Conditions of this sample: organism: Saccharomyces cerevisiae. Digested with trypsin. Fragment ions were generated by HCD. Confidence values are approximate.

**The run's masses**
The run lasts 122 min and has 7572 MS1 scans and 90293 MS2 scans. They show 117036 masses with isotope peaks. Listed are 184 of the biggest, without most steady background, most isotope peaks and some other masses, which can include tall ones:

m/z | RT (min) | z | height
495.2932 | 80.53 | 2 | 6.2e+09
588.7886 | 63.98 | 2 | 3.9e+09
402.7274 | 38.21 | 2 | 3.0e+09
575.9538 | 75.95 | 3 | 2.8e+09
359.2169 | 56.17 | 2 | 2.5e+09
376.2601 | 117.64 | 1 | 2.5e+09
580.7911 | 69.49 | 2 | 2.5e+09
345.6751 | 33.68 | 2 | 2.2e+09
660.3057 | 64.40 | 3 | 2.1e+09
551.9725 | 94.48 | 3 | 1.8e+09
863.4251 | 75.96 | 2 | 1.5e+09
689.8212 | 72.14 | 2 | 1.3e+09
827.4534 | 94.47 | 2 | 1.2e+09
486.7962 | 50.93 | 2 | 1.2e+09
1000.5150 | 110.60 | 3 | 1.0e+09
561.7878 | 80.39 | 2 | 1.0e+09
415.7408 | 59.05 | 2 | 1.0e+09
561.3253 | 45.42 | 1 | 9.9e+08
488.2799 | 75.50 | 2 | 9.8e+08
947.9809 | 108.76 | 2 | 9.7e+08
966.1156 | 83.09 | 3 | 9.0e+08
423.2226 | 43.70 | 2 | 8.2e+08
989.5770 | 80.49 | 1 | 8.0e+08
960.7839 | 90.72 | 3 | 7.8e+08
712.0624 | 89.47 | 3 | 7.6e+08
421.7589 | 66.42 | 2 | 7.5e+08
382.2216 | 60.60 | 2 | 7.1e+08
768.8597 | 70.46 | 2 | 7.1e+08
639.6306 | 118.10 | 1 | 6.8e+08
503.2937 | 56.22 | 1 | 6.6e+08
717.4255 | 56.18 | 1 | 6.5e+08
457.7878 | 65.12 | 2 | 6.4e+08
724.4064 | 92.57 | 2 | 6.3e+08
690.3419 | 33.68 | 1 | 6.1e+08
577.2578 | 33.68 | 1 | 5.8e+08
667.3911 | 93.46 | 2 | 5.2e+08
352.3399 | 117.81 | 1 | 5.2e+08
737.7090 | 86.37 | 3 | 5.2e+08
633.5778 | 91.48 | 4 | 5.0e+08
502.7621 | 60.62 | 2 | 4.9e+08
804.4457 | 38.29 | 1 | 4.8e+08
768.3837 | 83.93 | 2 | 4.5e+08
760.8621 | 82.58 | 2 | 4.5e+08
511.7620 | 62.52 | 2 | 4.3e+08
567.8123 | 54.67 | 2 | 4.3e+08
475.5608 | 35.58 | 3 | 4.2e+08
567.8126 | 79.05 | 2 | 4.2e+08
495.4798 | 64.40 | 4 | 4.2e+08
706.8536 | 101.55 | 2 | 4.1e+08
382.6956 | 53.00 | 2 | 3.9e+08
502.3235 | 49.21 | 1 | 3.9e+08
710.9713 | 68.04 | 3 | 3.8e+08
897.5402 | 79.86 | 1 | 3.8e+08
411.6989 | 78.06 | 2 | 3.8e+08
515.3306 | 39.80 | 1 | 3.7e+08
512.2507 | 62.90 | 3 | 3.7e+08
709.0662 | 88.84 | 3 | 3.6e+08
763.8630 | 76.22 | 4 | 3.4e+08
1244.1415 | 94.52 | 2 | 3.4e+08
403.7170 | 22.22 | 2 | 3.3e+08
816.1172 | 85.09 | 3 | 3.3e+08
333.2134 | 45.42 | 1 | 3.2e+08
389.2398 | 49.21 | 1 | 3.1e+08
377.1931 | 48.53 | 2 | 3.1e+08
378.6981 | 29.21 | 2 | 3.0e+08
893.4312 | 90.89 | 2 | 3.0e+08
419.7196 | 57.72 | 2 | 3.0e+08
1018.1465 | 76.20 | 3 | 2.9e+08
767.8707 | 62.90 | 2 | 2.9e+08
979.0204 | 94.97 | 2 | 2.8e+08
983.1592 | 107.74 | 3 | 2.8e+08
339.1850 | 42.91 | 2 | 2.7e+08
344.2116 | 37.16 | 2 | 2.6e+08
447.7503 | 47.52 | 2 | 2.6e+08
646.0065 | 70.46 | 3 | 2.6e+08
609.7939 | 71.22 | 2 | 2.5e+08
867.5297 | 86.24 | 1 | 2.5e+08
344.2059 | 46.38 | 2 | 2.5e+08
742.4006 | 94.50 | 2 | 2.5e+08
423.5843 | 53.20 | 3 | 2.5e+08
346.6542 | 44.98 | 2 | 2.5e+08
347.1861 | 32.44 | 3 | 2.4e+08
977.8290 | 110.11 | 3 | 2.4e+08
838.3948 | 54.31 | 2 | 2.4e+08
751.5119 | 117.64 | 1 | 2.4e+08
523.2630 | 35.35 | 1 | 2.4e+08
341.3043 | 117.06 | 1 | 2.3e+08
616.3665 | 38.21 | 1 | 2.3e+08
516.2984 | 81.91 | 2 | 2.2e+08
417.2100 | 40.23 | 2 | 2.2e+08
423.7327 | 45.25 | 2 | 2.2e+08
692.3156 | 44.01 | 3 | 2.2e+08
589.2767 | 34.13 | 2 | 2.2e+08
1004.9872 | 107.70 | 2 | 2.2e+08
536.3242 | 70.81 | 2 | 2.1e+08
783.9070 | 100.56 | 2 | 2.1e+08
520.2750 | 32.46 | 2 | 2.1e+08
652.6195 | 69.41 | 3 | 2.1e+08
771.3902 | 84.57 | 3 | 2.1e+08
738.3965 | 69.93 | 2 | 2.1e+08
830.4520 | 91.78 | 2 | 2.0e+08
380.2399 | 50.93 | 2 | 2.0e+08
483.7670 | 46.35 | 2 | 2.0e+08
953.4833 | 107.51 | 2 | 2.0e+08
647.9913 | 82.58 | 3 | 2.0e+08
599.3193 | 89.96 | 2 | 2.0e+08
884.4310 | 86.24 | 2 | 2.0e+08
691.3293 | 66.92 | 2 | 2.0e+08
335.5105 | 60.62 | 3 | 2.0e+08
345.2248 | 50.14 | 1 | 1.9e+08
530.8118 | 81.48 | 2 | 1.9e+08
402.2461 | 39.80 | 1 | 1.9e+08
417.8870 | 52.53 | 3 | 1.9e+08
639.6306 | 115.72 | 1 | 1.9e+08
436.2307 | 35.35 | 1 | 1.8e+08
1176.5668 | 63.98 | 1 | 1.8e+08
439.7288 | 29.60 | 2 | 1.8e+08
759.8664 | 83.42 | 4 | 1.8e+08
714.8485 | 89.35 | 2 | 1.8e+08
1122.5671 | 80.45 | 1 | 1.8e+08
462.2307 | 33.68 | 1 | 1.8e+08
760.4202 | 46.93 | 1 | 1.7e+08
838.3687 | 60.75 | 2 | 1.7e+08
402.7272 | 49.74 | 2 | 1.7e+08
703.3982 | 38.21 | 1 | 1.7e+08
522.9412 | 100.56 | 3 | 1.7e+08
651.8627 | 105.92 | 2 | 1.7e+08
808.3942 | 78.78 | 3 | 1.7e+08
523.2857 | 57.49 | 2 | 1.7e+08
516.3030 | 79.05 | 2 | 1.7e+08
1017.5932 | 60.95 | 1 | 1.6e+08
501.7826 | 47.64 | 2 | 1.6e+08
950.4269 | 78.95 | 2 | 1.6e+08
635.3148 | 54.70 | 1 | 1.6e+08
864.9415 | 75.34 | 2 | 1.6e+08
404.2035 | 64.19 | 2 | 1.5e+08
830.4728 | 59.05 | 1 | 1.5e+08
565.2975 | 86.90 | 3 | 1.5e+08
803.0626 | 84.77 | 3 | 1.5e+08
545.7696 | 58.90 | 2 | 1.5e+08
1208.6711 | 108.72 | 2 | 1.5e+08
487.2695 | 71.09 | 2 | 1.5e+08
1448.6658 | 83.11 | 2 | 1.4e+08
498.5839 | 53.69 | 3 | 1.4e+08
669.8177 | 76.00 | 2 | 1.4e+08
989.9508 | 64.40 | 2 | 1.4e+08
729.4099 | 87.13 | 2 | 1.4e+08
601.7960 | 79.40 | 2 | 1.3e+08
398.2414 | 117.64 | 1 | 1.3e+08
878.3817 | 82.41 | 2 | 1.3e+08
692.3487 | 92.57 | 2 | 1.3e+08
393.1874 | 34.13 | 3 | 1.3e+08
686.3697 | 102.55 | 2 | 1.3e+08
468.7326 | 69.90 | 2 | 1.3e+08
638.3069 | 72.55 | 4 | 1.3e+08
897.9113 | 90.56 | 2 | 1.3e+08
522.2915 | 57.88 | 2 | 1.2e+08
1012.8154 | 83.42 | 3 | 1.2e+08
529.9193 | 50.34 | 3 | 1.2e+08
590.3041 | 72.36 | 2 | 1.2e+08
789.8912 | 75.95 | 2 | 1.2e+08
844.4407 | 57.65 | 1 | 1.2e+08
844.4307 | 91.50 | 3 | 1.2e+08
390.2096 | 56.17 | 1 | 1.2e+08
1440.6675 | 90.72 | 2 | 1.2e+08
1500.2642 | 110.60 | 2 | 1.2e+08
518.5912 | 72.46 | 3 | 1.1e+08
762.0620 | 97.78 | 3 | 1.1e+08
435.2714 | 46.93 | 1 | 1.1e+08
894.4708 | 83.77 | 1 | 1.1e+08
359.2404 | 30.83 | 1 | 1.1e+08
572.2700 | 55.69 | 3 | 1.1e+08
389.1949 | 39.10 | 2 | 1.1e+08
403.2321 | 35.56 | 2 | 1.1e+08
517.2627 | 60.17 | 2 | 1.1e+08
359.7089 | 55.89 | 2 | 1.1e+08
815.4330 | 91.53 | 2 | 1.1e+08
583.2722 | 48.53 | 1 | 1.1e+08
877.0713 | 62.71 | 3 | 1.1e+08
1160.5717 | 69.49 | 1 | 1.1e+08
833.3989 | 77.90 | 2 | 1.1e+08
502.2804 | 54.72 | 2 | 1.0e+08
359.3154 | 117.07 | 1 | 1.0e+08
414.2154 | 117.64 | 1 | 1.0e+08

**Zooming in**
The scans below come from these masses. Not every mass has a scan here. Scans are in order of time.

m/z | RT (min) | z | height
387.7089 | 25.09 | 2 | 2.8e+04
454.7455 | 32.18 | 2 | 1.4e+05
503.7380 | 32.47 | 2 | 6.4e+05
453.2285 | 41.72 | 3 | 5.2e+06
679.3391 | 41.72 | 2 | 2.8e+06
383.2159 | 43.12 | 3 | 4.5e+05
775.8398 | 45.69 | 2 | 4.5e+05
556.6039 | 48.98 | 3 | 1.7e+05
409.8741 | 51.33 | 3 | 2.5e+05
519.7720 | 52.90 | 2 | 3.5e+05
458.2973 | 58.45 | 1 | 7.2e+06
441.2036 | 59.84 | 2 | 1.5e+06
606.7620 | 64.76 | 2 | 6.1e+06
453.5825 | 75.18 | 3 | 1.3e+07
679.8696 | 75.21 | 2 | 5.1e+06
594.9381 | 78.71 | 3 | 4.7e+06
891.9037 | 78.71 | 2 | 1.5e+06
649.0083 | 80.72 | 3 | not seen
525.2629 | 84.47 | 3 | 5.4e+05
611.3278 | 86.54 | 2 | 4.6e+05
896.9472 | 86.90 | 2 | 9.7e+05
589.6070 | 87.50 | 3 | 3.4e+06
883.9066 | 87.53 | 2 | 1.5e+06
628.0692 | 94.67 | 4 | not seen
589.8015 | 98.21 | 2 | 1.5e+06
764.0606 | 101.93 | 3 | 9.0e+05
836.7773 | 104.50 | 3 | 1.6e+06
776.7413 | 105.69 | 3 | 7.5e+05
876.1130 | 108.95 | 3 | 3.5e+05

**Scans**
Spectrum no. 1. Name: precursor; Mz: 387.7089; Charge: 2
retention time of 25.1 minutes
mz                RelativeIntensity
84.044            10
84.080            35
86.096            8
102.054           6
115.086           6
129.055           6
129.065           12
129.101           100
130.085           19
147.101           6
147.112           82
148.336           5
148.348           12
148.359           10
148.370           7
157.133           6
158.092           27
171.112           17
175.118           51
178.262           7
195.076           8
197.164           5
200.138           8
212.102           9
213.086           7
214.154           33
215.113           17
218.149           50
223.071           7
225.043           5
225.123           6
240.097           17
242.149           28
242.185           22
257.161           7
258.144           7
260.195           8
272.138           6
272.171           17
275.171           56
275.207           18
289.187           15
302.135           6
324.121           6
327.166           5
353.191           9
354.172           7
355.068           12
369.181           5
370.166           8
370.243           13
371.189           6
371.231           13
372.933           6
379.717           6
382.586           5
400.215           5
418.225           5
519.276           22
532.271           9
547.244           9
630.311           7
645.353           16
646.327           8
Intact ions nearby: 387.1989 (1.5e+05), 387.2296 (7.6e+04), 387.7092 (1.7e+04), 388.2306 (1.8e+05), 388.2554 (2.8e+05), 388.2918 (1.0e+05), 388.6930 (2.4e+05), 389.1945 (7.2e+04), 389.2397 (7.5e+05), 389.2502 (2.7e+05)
Likeliest peptide: GIWEAAK (prob. 70%) or KNNEAAK (prob. 10%)
Fragment annotation, assuming the first: 84.044 Imm-E-H2O; 84.080 Imm-K-NH3; 86.096 Imm-L/I; 102.054 Imm-E; 129.101 y1-H2O; 130.085 y1-NH3; 147.112 y1; 171.112 b2; 200.138 y2-H2O; 218.149 y2; 289.187 y3; 400.215 y4-H2O; 418.225 y4

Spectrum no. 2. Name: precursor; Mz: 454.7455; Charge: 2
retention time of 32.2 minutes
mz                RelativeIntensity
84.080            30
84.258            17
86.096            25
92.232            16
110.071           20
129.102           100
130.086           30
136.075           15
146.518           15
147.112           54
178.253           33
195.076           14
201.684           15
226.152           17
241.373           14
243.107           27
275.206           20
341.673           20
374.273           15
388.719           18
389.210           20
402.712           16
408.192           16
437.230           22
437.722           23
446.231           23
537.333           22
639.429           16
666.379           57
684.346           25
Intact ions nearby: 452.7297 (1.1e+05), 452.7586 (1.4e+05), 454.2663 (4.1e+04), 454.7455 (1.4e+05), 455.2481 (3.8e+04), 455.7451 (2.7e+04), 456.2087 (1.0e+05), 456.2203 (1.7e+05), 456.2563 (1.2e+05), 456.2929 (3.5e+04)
Likeliest peptide: NQEYVKK (prob. 99%)
Fragment annotation: 84.080 Imm-K-NH3; 129.102 y1-H2O; 130.086 y1-NH3; 136.075 Imm-Y; 147.112 y1; 243.107 b2; 275.206 y2; 374.273 y3; 388.719 y6-H2O++; 389.210 y6-NH3++; 446.231 prec-NH3++; 537.333 y4; 666.379 y5

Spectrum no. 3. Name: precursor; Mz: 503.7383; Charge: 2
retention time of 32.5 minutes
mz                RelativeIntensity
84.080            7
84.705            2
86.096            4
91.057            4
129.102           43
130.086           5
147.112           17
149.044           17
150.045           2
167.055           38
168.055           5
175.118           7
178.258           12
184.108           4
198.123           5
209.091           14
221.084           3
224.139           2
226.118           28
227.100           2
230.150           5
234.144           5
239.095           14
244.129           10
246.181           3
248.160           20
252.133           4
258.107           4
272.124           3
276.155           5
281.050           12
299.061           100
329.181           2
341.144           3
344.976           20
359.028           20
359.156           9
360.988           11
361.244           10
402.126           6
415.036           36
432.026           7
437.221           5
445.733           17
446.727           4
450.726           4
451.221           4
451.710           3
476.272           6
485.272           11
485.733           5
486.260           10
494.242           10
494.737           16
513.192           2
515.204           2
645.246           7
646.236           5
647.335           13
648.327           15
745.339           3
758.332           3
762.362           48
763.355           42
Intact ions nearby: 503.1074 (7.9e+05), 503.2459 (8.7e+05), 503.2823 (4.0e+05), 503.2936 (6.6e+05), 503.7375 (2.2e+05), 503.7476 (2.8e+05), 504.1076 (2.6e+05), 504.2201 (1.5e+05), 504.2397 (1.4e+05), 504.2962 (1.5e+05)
Likeliest peptide: DKDGN(+0.98)DITK (prob. 85%) or DKDGNDITK picked at isotope +1 (prob. 15%)
Fragment annotation, assuming the first: 84.080 Imm-K-NH3; 86.096 Imm-L/I; 129.102 y1-H2O; 130.086 y1-NH3; 147.112 y1; 226.118 b2-H2O; 227.100 b2-NH3; 230.150 y2-H2O; 244.129 b2; 248.160 y2; 341.144 b3-H2O; 359.156 b3; 361.244 y3; 437.221 y8-H2O++; 476.272 y4; 494.737 prec-H2O++; 513.192 b5-H2O; 646.236 b6; 648.327 y6; 745.339 y7-H2O; 763.355 y7

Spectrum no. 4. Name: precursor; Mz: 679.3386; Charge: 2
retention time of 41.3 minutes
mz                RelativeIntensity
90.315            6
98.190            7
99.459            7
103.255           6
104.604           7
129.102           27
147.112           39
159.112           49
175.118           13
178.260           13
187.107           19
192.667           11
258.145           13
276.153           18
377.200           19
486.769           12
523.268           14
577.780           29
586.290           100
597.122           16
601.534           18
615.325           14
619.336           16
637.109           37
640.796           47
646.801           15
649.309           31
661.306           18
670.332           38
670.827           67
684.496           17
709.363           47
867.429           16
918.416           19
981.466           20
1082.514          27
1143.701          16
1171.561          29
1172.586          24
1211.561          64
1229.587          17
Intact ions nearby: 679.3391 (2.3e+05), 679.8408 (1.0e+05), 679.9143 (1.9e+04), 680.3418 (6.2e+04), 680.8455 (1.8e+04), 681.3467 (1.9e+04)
Likeliest peptide: SVPRPGDASNTEK (prob. 99%)
Fragment annotation: 129.102 y1-H2O; 147.112 y1; 159.112 a2; 187.107 b2; 258.145 y2-H2O; 276.153 y2; 377.200 y3; 577.780 y11-NH3++; 586.290 y11++; 649.309 y6; 670.332 prec-H2O++; 670.827 prec-NH3++; 709.363 b7; 867.429 b9; 918.416 y9; 981.466 b10; 1082.514 b11; 1171.561 y11; 1211.561 b12

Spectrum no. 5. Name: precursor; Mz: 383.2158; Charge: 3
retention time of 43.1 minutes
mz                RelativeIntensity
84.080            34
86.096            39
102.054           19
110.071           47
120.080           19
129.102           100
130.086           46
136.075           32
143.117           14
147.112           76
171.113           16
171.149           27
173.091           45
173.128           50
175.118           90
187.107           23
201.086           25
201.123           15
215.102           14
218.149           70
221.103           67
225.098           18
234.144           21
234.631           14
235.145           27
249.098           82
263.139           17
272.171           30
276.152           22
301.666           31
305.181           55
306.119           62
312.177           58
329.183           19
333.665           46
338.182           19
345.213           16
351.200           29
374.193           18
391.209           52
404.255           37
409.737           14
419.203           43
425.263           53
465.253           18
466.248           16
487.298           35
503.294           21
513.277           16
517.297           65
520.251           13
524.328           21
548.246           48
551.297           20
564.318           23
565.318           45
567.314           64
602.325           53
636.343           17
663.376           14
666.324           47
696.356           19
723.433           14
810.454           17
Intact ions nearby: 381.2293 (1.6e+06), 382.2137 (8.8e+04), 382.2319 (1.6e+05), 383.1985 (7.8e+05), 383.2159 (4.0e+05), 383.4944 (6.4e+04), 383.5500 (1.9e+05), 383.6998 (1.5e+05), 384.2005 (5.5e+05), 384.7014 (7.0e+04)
Likeliest peptide: SIHSAQVIHR (prob. 99%)
Fragment annotation: 86.096 Imm-L/I; 110.071 Imm-H; 173.128 a2; 175.118 y1; 201.123 b2; 312.177 y2; 338.182 b3; 425.263 y3; 465.253 y8-H2O++; 524.328 y4; 723.433 y6; 810.454 y7

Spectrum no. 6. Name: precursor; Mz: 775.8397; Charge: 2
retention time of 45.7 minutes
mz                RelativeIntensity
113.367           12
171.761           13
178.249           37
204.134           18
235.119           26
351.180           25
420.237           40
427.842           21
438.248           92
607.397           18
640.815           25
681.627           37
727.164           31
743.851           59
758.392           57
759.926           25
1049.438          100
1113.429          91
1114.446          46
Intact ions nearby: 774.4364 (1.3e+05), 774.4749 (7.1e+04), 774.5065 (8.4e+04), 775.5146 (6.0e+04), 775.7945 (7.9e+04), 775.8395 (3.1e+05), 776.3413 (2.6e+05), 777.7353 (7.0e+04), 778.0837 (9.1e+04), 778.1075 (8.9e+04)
Likeliest peptide: IC[+71.0371]EDM[+15.9949]RYDPHGK (prob. 60%)
Fragment annotation: 204.134 y2; 420.237 y4-H2O; 438.248 y4; 1049.438 b8-CH4SO; 1113.429 b8

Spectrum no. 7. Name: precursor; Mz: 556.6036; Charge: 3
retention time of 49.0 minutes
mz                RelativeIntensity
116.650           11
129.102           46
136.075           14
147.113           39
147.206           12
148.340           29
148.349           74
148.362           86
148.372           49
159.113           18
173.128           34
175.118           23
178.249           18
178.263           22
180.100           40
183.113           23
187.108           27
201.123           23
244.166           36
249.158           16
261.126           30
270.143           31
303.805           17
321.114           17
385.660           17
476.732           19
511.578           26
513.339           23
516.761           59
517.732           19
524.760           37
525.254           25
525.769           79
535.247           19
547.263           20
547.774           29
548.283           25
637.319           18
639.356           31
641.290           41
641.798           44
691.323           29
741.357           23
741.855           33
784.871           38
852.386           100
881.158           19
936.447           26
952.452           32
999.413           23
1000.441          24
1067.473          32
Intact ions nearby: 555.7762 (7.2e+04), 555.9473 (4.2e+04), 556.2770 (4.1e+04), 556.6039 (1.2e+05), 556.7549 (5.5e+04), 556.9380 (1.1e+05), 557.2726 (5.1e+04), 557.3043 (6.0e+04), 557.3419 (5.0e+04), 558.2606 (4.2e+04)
Likeliest peptide: VSTVDVDGTTSKDSEK (prob. 90%)
Fragment annotation: 129.102 y1-H2O; 147.113 y1; 159.113 a2; 187.108 b2; 270.143 b3-H2O; 476.732 y9++; 641.290 y12++; 741.357 y14++; 741.855 y14++ 13C; 784.871 y15++; 952.452 y9; 1067.473 y10

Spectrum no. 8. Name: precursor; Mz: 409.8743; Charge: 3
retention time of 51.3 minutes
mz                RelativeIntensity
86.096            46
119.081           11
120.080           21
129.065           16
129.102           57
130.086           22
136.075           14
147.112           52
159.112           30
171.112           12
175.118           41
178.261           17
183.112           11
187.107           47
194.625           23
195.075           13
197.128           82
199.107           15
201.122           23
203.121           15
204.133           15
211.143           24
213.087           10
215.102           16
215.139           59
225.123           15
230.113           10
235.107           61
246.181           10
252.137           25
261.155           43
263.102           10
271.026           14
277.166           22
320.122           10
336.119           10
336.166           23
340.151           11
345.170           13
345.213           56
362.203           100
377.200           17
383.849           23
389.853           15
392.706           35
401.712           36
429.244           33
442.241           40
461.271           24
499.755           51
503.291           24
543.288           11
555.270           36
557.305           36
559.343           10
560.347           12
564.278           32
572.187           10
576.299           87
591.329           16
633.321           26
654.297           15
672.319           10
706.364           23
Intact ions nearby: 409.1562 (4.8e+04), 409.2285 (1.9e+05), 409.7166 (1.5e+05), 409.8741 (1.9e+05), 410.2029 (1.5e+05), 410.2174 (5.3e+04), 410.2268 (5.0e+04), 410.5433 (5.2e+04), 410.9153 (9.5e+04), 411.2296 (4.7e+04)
Likeliest peptide: TQDVLGEN(-17.03)GRR (prob. 70%)
Fragment annotation: 86.096 Imm-L/I; 175.118 y1; 194.625 y3++; 213.087 b2-NH3; 230.113 b2; 336.166 y6++; 392.706 y7++; 442.241 y8++; 499.755 y9++; 555.270 y10-NH3++; 654.297 y6-NH3

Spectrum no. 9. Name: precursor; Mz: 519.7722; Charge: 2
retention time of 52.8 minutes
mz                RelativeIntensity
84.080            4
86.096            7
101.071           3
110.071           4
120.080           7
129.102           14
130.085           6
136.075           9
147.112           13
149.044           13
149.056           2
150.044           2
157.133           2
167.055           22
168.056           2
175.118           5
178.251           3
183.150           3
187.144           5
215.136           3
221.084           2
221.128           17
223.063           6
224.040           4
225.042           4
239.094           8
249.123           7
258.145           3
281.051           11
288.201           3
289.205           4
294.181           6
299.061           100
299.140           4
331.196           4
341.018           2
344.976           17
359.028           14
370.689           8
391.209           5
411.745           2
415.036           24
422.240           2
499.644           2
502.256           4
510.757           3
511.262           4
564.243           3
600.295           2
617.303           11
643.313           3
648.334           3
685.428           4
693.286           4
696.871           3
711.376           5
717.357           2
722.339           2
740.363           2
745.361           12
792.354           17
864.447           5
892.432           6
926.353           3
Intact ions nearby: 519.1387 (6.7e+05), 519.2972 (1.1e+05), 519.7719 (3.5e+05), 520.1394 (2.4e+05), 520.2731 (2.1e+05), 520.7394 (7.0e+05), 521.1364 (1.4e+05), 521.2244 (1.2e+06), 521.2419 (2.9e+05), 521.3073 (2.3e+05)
Likeliest peptide: RAYPEQFK (prob. 90%)
Fragment annotation: 84.080 Imm-K-NH3; 101.071 Imm-Q; 120.080 Imm-F; 129.102 y1-H2O; 130.085 y1-NH3; 136.075 Imm-Y; 147.112 y1; 294.181 y2; 391.209 b3; 422.240 y3; 511.262 prec-NH3++; 617.303 b5; 648.334 y5; 745.361 b6; 892.432 b7

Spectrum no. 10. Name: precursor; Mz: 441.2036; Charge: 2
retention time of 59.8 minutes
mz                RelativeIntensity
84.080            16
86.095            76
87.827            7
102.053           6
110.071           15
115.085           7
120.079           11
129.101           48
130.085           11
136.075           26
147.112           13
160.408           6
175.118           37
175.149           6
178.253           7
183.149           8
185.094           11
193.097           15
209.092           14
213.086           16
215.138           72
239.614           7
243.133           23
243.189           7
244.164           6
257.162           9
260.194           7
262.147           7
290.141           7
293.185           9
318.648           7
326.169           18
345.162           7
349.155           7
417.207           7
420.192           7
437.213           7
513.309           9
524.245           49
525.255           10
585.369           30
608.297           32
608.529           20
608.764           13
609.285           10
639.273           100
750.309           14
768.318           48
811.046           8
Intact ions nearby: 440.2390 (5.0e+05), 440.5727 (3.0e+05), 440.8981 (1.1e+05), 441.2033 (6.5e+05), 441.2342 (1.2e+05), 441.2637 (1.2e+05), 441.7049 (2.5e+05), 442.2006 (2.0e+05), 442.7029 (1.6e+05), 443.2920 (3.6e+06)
Likeliest peptide: LEDSFDR (prob. 99%)
Fragment annotation: 86.095 Imm-L/I; 120.079 Imm-F; 175.118 y1; 215.138 a2; 243.133 b2; 290.141 y2; 420.192 y3-NH3; 437.213 y3; 524.245 y4; 639.273 y5; 750.309 y6-H2O; 768.318 y6

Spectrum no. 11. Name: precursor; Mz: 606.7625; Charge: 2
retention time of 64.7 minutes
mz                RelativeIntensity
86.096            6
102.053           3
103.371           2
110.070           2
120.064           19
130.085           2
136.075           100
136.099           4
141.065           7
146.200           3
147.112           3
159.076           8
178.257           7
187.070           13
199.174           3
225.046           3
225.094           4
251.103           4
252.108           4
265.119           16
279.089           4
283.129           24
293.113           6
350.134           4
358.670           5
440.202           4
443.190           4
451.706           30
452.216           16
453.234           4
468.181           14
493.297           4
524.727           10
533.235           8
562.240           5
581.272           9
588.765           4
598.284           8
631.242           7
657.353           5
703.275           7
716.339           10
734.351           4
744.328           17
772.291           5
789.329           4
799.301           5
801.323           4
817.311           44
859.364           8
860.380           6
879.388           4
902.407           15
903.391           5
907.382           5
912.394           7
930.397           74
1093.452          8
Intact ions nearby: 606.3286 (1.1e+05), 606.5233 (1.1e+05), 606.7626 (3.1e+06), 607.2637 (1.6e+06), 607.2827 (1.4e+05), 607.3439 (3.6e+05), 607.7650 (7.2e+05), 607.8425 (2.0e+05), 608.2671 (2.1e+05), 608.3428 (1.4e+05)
Likeliest peptide: ADYESHNLYT (prob. 98%)
Fragment annotation: 86.096 Imm-L/I; 102.053 y1-H2O; 110.070 Imm-H; 120.064 y1; 136.075 Imm-Y; 159.076 a2; 187.070 b2; 252.108 int HN; 265.119 y2-H2O; 283.129 y2; 293.113 int YE; 350.134 b3; 358.670 y6-H2O++; 468.181 int ESHN; 562.240 y9-H2O++; 703.275 b6; 716.339 y6-H2O; 734.351 y6; 799.301 b7-H2O; 817.311 b7; 912.394 b8-H2O; 930.397 b8; 1093.452 b9

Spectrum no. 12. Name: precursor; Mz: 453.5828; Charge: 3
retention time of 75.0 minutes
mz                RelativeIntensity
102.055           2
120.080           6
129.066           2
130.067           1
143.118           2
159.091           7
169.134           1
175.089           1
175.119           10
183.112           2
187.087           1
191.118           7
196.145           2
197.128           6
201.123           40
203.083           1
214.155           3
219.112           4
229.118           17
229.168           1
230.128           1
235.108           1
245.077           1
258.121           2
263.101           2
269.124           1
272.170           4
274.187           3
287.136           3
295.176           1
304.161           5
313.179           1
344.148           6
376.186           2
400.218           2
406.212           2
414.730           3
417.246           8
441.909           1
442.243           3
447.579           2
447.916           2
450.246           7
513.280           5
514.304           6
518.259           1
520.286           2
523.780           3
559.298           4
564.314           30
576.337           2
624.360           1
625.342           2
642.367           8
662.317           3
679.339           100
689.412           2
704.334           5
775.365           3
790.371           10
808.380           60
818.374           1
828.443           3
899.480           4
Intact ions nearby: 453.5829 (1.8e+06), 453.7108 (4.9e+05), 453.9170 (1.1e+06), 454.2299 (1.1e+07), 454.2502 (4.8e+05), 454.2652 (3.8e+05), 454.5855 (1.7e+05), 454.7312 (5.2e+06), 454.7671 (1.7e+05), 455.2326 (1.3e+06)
Likeliest peptide: QIAFAWQNKPR (prob. 99%)
Fragment annotation: 120.080 Imm-F; 159.091 Imm-W; 175.119 y1; 214.155 a2; 272.170 y2; 295.176 b3-H2O; 313.179 y5-NH3++; 406.212 y6-NH3++; 414.730 y6++; 442.243 b4-H2O; 447.579 prec-H2O+++; 447.916 prec-NH3+++; 450.246 y7++; 513.280 b5-H2O; 514.304 y4; 523.780 y8++; 559.298 y9++; 625.342 y5-NH3; 642.367 y5; 828.443 y6; 899.480 y7

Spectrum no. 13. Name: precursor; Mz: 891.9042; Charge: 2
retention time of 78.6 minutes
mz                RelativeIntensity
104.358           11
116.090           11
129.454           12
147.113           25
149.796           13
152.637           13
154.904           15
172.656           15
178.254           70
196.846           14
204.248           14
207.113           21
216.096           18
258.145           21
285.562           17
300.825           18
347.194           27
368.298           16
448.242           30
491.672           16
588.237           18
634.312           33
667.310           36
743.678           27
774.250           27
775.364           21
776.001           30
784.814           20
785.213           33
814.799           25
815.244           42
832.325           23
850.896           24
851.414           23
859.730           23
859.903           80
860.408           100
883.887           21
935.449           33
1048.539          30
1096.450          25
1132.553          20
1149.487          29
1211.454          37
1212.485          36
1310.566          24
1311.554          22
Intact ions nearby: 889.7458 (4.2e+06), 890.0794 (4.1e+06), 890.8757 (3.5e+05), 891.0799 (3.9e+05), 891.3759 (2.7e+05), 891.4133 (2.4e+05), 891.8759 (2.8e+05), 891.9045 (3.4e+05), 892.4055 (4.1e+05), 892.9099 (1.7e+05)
Likeliest peptide: SFTDHM(+15.99)LTAEWTAEK (prob. 99%)
Fragment annotation: 147.113 y1; 207.113 a2; 258.145 y2-H2O; 347.194 y3; 448.242 y4; 588.237 b5; 634.312 y5; 859.903 prec-CH4SO++; 860.408 prec-CH4SO++ 13C; 935.449 y8; 1048.539 y9; 1149.487 b10

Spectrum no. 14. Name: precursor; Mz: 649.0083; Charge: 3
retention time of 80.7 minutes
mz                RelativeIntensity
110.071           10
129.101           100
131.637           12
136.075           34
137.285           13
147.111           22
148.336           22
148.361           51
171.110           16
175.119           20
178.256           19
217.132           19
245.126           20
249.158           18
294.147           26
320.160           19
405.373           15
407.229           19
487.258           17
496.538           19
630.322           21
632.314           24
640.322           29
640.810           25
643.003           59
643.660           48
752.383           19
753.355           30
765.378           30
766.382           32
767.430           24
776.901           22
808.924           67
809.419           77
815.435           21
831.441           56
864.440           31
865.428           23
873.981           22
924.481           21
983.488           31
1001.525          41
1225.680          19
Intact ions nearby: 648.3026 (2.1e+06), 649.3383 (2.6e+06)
Likeliest peptide: EAKPFLEEGISSHLIM(+15.99)K (prob. 90%)
Fragment annotation: 110.071 Imm-H; 129.101 y1-H2O; 147.111 y1; 294.147 y2; 407.229 y3; 487.258 int PFLE; 630.322 y11++; 643.003 prec-H2O+++; 808.924 y14++; 809.419 y14++ 13C; 815.435 b7; 831.441 y7; 864.440 y15-NH3++; 983.488 b9-H2O

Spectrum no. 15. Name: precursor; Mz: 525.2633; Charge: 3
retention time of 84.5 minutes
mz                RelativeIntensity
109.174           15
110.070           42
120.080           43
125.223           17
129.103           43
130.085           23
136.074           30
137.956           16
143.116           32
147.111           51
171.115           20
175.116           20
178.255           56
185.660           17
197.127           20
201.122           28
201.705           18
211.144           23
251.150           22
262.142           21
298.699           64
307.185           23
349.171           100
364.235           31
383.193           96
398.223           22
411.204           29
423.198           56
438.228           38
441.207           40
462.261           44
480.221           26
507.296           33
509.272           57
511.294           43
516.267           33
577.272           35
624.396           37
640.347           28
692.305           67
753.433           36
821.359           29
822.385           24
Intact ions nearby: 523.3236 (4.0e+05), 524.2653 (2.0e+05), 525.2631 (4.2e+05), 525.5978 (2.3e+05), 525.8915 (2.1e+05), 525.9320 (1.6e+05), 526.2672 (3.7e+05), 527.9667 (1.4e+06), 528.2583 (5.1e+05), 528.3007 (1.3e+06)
Likeliest peptide: ILHFLEEDDISDK (prob. 99%)
Fragment annotation: 110.070 Imm-H; 120.080 Imm-F; 129.103 y1-H2O; 130.085 y1-NH3; 147.111 y1; 262.142 y2; 349.171 y3; 364.235 b3; 462.261 y4; 511.294 b4; 577.272 y5; 624.396 b5; 692.305 y6; 753.433 b6; 821.359 y7

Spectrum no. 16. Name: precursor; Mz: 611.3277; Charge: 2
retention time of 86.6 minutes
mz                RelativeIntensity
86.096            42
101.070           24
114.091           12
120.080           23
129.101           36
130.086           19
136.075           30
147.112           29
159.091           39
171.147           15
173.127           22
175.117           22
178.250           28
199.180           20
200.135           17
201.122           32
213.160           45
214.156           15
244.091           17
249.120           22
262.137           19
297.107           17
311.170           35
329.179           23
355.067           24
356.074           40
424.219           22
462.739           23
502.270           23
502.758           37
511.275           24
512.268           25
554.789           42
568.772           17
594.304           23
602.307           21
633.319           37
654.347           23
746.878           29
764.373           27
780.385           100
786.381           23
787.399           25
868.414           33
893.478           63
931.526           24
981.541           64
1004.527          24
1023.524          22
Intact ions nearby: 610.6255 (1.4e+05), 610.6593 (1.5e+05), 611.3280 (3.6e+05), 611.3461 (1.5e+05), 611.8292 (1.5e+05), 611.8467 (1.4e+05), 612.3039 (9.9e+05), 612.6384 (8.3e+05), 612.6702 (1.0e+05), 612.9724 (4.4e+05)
Likeliest peptide: LSQIFNEKDK (prob. 99%)
Fragment annotation: 86.096 Imm-L/I; 101.070 Imm-Q; 120.080 Imm-F; 129.101 y1-H2O; 130.086 y1-NH3; 147.112 y1; 173.127 a2; 201.122 b2; 244.091 int NE; 262.137 y2; 311.170 b3-H2O; 329.179 b3; 502.270 y8-H2O++; 502.758 y8-NH3++; 511.275 y8++; 554.789 y9++; 602.307 prec-H2O++; 633.319 y5; 780.385 y6; 893.478 y7

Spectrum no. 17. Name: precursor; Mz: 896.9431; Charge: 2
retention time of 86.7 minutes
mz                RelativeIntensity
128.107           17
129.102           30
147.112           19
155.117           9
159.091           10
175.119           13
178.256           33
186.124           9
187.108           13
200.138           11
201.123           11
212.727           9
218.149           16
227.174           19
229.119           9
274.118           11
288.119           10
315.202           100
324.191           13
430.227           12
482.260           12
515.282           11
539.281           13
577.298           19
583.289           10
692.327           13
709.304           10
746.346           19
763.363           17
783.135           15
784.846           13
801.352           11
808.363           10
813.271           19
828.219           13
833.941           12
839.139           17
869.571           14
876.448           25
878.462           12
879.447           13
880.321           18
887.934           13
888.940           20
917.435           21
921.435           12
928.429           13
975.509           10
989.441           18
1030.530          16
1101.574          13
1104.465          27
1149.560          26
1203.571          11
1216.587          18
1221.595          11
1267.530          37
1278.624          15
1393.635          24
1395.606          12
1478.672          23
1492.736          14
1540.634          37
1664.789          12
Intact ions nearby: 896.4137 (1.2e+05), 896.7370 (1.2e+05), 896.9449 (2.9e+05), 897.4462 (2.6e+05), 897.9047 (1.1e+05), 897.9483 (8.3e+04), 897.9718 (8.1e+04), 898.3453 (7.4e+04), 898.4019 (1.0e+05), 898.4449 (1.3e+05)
Likeliest peptide: KATVDEC[+71.0371]VLADFDPAK (prob. 90%)
Fragment annotation: 129.102 y1-H2O; 147.112 y1; 200.138 b2; 201.123 y2-NH3; 218.149 y2; 315.202 y3; 430.227 y4; 515.282 b5; 577.298 y5; 692.327 y6; 746.346 y7-NH3; 763.363 y7; 801.352 b7-NH3; 876.448 y8; 887.934 prec-H2O++; 917.435 b8; 975.509 y9; 1030.530 b9; 1101.574 b10; 1149.560 y10; 1216.587 b11; 1278.624 y11; 1393.635 y12; 1478.672 b13; 1664.789 y15

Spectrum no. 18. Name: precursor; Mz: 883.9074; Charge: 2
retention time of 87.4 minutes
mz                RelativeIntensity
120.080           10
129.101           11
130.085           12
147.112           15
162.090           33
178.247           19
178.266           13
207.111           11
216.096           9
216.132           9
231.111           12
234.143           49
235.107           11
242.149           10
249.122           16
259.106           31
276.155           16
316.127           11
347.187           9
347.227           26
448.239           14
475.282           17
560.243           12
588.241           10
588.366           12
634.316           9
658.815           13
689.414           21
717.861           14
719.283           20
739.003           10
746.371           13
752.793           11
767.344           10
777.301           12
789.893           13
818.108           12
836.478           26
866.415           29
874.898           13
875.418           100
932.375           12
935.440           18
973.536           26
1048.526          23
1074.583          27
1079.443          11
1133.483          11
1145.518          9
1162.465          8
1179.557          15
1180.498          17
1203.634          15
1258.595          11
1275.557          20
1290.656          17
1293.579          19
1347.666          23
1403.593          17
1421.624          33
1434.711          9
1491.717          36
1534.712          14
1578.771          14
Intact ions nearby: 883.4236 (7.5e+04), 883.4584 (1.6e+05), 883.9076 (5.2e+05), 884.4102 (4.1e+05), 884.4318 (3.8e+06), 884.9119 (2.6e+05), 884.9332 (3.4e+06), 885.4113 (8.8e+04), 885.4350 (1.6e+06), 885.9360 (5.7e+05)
Against scan 13, this peptide measures about 15.99 Da lighter. Recurring here: that scan's b5, y1, y3, y4, y5, y8 and y9. Shifted by that mass: that scan's b10 to 1133.483.
Likeliest peptide: SFTDHMLTAEWTAEK (prob. 99%)
Fragment annotation: 120.080 Imm-F; 129.101 y1-H2O; 130.085 y1-NH3; 147.112 y1; 207.111 a2; 235.107 b2; 276.155 y2; 347.187 y3; 448.239 y4; 560.243 a5; 588.241 b5; 634.316 y5; 658.815 y11++; 719.283 b6; 874.898 prec-H2O++; 935.440 y8; 1048.526 y9; 1133.483 b10; 1179.557 y10

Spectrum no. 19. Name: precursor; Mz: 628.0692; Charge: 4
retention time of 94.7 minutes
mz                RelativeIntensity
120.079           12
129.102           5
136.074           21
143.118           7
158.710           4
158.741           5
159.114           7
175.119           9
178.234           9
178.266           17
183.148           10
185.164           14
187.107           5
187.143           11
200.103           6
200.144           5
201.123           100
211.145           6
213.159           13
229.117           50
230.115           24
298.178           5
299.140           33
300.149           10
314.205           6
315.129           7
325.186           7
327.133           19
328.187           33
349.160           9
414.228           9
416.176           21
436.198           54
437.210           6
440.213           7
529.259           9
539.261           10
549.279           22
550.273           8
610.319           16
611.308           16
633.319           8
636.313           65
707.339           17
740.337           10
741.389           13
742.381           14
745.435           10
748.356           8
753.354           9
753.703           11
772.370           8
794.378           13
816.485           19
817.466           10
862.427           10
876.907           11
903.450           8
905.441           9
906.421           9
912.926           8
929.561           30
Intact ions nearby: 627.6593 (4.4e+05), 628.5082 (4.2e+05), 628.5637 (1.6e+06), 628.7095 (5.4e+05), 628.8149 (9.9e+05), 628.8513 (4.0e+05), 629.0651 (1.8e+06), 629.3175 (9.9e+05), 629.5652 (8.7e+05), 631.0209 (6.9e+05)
Likeliest peptide: unidentified

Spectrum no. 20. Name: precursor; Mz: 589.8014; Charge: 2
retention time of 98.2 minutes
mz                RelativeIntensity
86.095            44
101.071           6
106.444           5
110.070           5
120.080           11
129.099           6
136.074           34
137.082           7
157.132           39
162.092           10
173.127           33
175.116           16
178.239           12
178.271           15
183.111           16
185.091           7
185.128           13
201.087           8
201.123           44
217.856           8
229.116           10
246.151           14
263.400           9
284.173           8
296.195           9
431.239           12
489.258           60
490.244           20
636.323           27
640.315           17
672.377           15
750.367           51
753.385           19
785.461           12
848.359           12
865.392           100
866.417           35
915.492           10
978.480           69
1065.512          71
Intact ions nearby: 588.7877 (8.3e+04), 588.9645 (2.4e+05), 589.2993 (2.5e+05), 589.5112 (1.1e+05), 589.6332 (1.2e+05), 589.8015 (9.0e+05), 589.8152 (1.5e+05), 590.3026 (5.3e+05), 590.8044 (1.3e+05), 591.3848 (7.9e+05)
Likeliest peptide: LSLDNFGWAR (prob. 99%)
Fragment annotation: 86.095 Imm-L/I; 120.080 Imm-F; 173.127 a2; 175.116 y1; 183.111 b2-H2O; 201.123 b2; 229.116 int LD; 246.151 y2; 296.195 b3-H2O; 489.258 y4; 636.323 y5; 750.367 y6; 848.359 y7-NH3; 865.392 y7; 978.480 y8; 1065.512 y9

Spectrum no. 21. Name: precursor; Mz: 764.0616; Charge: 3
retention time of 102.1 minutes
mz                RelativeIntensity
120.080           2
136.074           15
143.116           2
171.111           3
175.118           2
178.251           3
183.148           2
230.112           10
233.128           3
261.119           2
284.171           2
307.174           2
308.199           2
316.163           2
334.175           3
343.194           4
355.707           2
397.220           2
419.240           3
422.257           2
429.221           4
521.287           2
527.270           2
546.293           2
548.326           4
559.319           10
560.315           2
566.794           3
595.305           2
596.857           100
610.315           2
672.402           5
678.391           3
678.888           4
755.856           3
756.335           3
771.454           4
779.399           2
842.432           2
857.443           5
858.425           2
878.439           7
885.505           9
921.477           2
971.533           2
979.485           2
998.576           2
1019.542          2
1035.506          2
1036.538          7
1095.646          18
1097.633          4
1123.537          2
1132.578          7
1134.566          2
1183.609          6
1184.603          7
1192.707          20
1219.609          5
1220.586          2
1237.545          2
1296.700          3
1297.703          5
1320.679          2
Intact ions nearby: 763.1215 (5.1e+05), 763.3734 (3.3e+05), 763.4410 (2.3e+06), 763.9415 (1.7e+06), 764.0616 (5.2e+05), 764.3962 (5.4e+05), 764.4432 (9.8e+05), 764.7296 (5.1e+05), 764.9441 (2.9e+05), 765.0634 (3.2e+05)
Likeliest peptide: YVRPPPM(+15.99)LTSPNDFLNWVK (prob. 99%)
Fragment annotation: 120.080 Imm-F; 136.074 Imm-Y; 307.174 b5++; 355.707 b6++; 419.240 b3; 429.221 b7++; 546.293 y4; 566.794 y9++; 610.315 y10++; 857.443 b7; 921.477 y7; 1035.506 y8; 1132.578 y9; 1219.609 y10; 1320.679 y11

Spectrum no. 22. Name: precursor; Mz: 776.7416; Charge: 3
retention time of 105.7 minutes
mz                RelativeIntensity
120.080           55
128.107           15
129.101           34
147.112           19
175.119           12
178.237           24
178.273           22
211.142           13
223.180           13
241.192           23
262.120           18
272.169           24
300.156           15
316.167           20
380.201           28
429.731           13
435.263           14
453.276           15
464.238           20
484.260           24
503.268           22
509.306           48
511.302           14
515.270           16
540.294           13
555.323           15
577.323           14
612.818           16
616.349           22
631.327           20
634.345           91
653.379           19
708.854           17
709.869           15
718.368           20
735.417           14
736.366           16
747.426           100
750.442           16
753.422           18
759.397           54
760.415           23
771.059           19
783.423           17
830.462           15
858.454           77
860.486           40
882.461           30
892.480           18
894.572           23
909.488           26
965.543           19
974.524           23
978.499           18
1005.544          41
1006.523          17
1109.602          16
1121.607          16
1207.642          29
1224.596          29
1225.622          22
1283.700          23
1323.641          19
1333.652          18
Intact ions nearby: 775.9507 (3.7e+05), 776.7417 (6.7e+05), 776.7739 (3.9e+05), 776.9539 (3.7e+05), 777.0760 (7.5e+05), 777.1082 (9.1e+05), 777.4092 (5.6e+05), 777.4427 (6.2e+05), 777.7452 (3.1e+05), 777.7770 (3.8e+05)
Likeliest peptide: RVNNFQVFVDNIEHLENLK (prob. 99%)
Fragment annotation: 120.080 b2-NH3++; 129.101 y1-H2O; 147.112 y1; 316.167 b5++; 380.201 b6++; 429.731 b7++; 484.260 b4; 503.268 b8++; 612.818 y10++; 631.327 b5; 735.417 y6-H2O; 753.422 y6; 759.397 b6; 771.059 prec-NH3+++; 830.462 a7; 858.454 b7; 882.461 y7; 1005.544 b8; 1109.602 y9; 1333.652 b11

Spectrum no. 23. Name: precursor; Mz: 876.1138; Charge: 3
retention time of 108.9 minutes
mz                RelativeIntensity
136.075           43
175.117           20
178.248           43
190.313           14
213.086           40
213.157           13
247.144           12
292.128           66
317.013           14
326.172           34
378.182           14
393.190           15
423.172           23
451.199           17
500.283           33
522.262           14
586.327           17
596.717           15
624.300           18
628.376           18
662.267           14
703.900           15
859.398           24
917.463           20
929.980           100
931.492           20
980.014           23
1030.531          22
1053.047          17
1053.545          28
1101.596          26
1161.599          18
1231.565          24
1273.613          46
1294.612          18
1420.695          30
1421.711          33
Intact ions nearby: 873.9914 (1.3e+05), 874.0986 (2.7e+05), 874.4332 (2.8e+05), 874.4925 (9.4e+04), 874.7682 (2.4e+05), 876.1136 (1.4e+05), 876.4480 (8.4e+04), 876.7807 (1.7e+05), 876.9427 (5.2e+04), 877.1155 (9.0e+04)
Likeliest peptide: AGYMVFVPDILFGDAISSDKPIDR (prob. 90%)
Fragment annotation: 136.075 Imm-Y; 175.117 y1; 213.086 int PD; 247.144 int VF; 292.128 b3; 326.172 int PDI; 378.182 int MVF; 423.172 b4; 451.199 int GYMV; 500.283 y4; 628.376 y5; 917.463 y8; 929.980 y17++; 1053.047 y19++; 1053.545 y19++ 13C; 1101.596 y10; 1420.695 y13

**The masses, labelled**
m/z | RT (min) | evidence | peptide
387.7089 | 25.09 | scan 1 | GIWEAAK (uncertain)
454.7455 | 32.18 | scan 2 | NQEYVKK
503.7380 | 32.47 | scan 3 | DKDGN(+0.98)DITK
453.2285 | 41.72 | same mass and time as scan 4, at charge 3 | SVPRPGDASNTEK
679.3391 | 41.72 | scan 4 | SVPRPGDASNTEK
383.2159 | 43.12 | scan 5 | SIHSAQVIHR
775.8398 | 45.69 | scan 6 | IC[+71.0371]EDM[+15.9949]RYDPHGK (uncertain)
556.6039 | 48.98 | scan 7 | VSTVDVDGTTSKDSEK
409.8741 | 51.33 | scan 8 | TQDVLGEN(-17.03)GRR (uncertain)
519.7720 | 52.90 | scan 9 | RAYPEQFK
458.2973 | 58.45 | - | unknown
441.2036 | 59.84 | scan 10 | LEDSFDR
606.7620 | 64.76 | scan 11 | ADYESHNLYT
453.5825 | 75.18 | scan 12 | QIAFAWQNKPR
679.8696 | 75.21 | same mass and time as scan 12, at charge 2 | QIAFAWQNKPR
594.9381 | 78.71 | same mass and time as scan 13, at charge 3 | SFTDHM(+15.99)LTAEWTAEK
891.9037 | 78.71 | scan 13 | SFTDHM(+15.99)LTAEWTAEK
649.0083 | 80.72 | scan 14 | EAKPFLEEGISSHLIM(+15.99)K
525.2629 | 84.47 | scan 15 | ILHFLEEDDISDK
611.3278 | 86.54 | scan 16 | LSQIFNEKDK
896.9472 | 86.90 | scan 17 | KATVDEC[+71.0371]VLADFDPAK
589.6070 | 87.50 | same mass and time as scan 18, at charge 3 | SFTDHMLTAEWTAEK
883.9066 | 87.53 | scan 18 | SFTDHMLTAEWTAEK
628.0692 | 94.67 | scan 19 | unknown
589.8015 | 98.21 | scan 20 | LSLDNFGWAR
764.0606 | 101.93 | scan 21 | YVRPPPM(+15.99)LTSPNDFLNWVK
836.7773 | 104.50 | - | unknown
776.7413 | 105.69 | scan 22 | RVNNFQVFVDNIEHLENLK
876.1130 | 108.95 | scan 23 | AGYMVFVPDILFGDAISSDKPIDR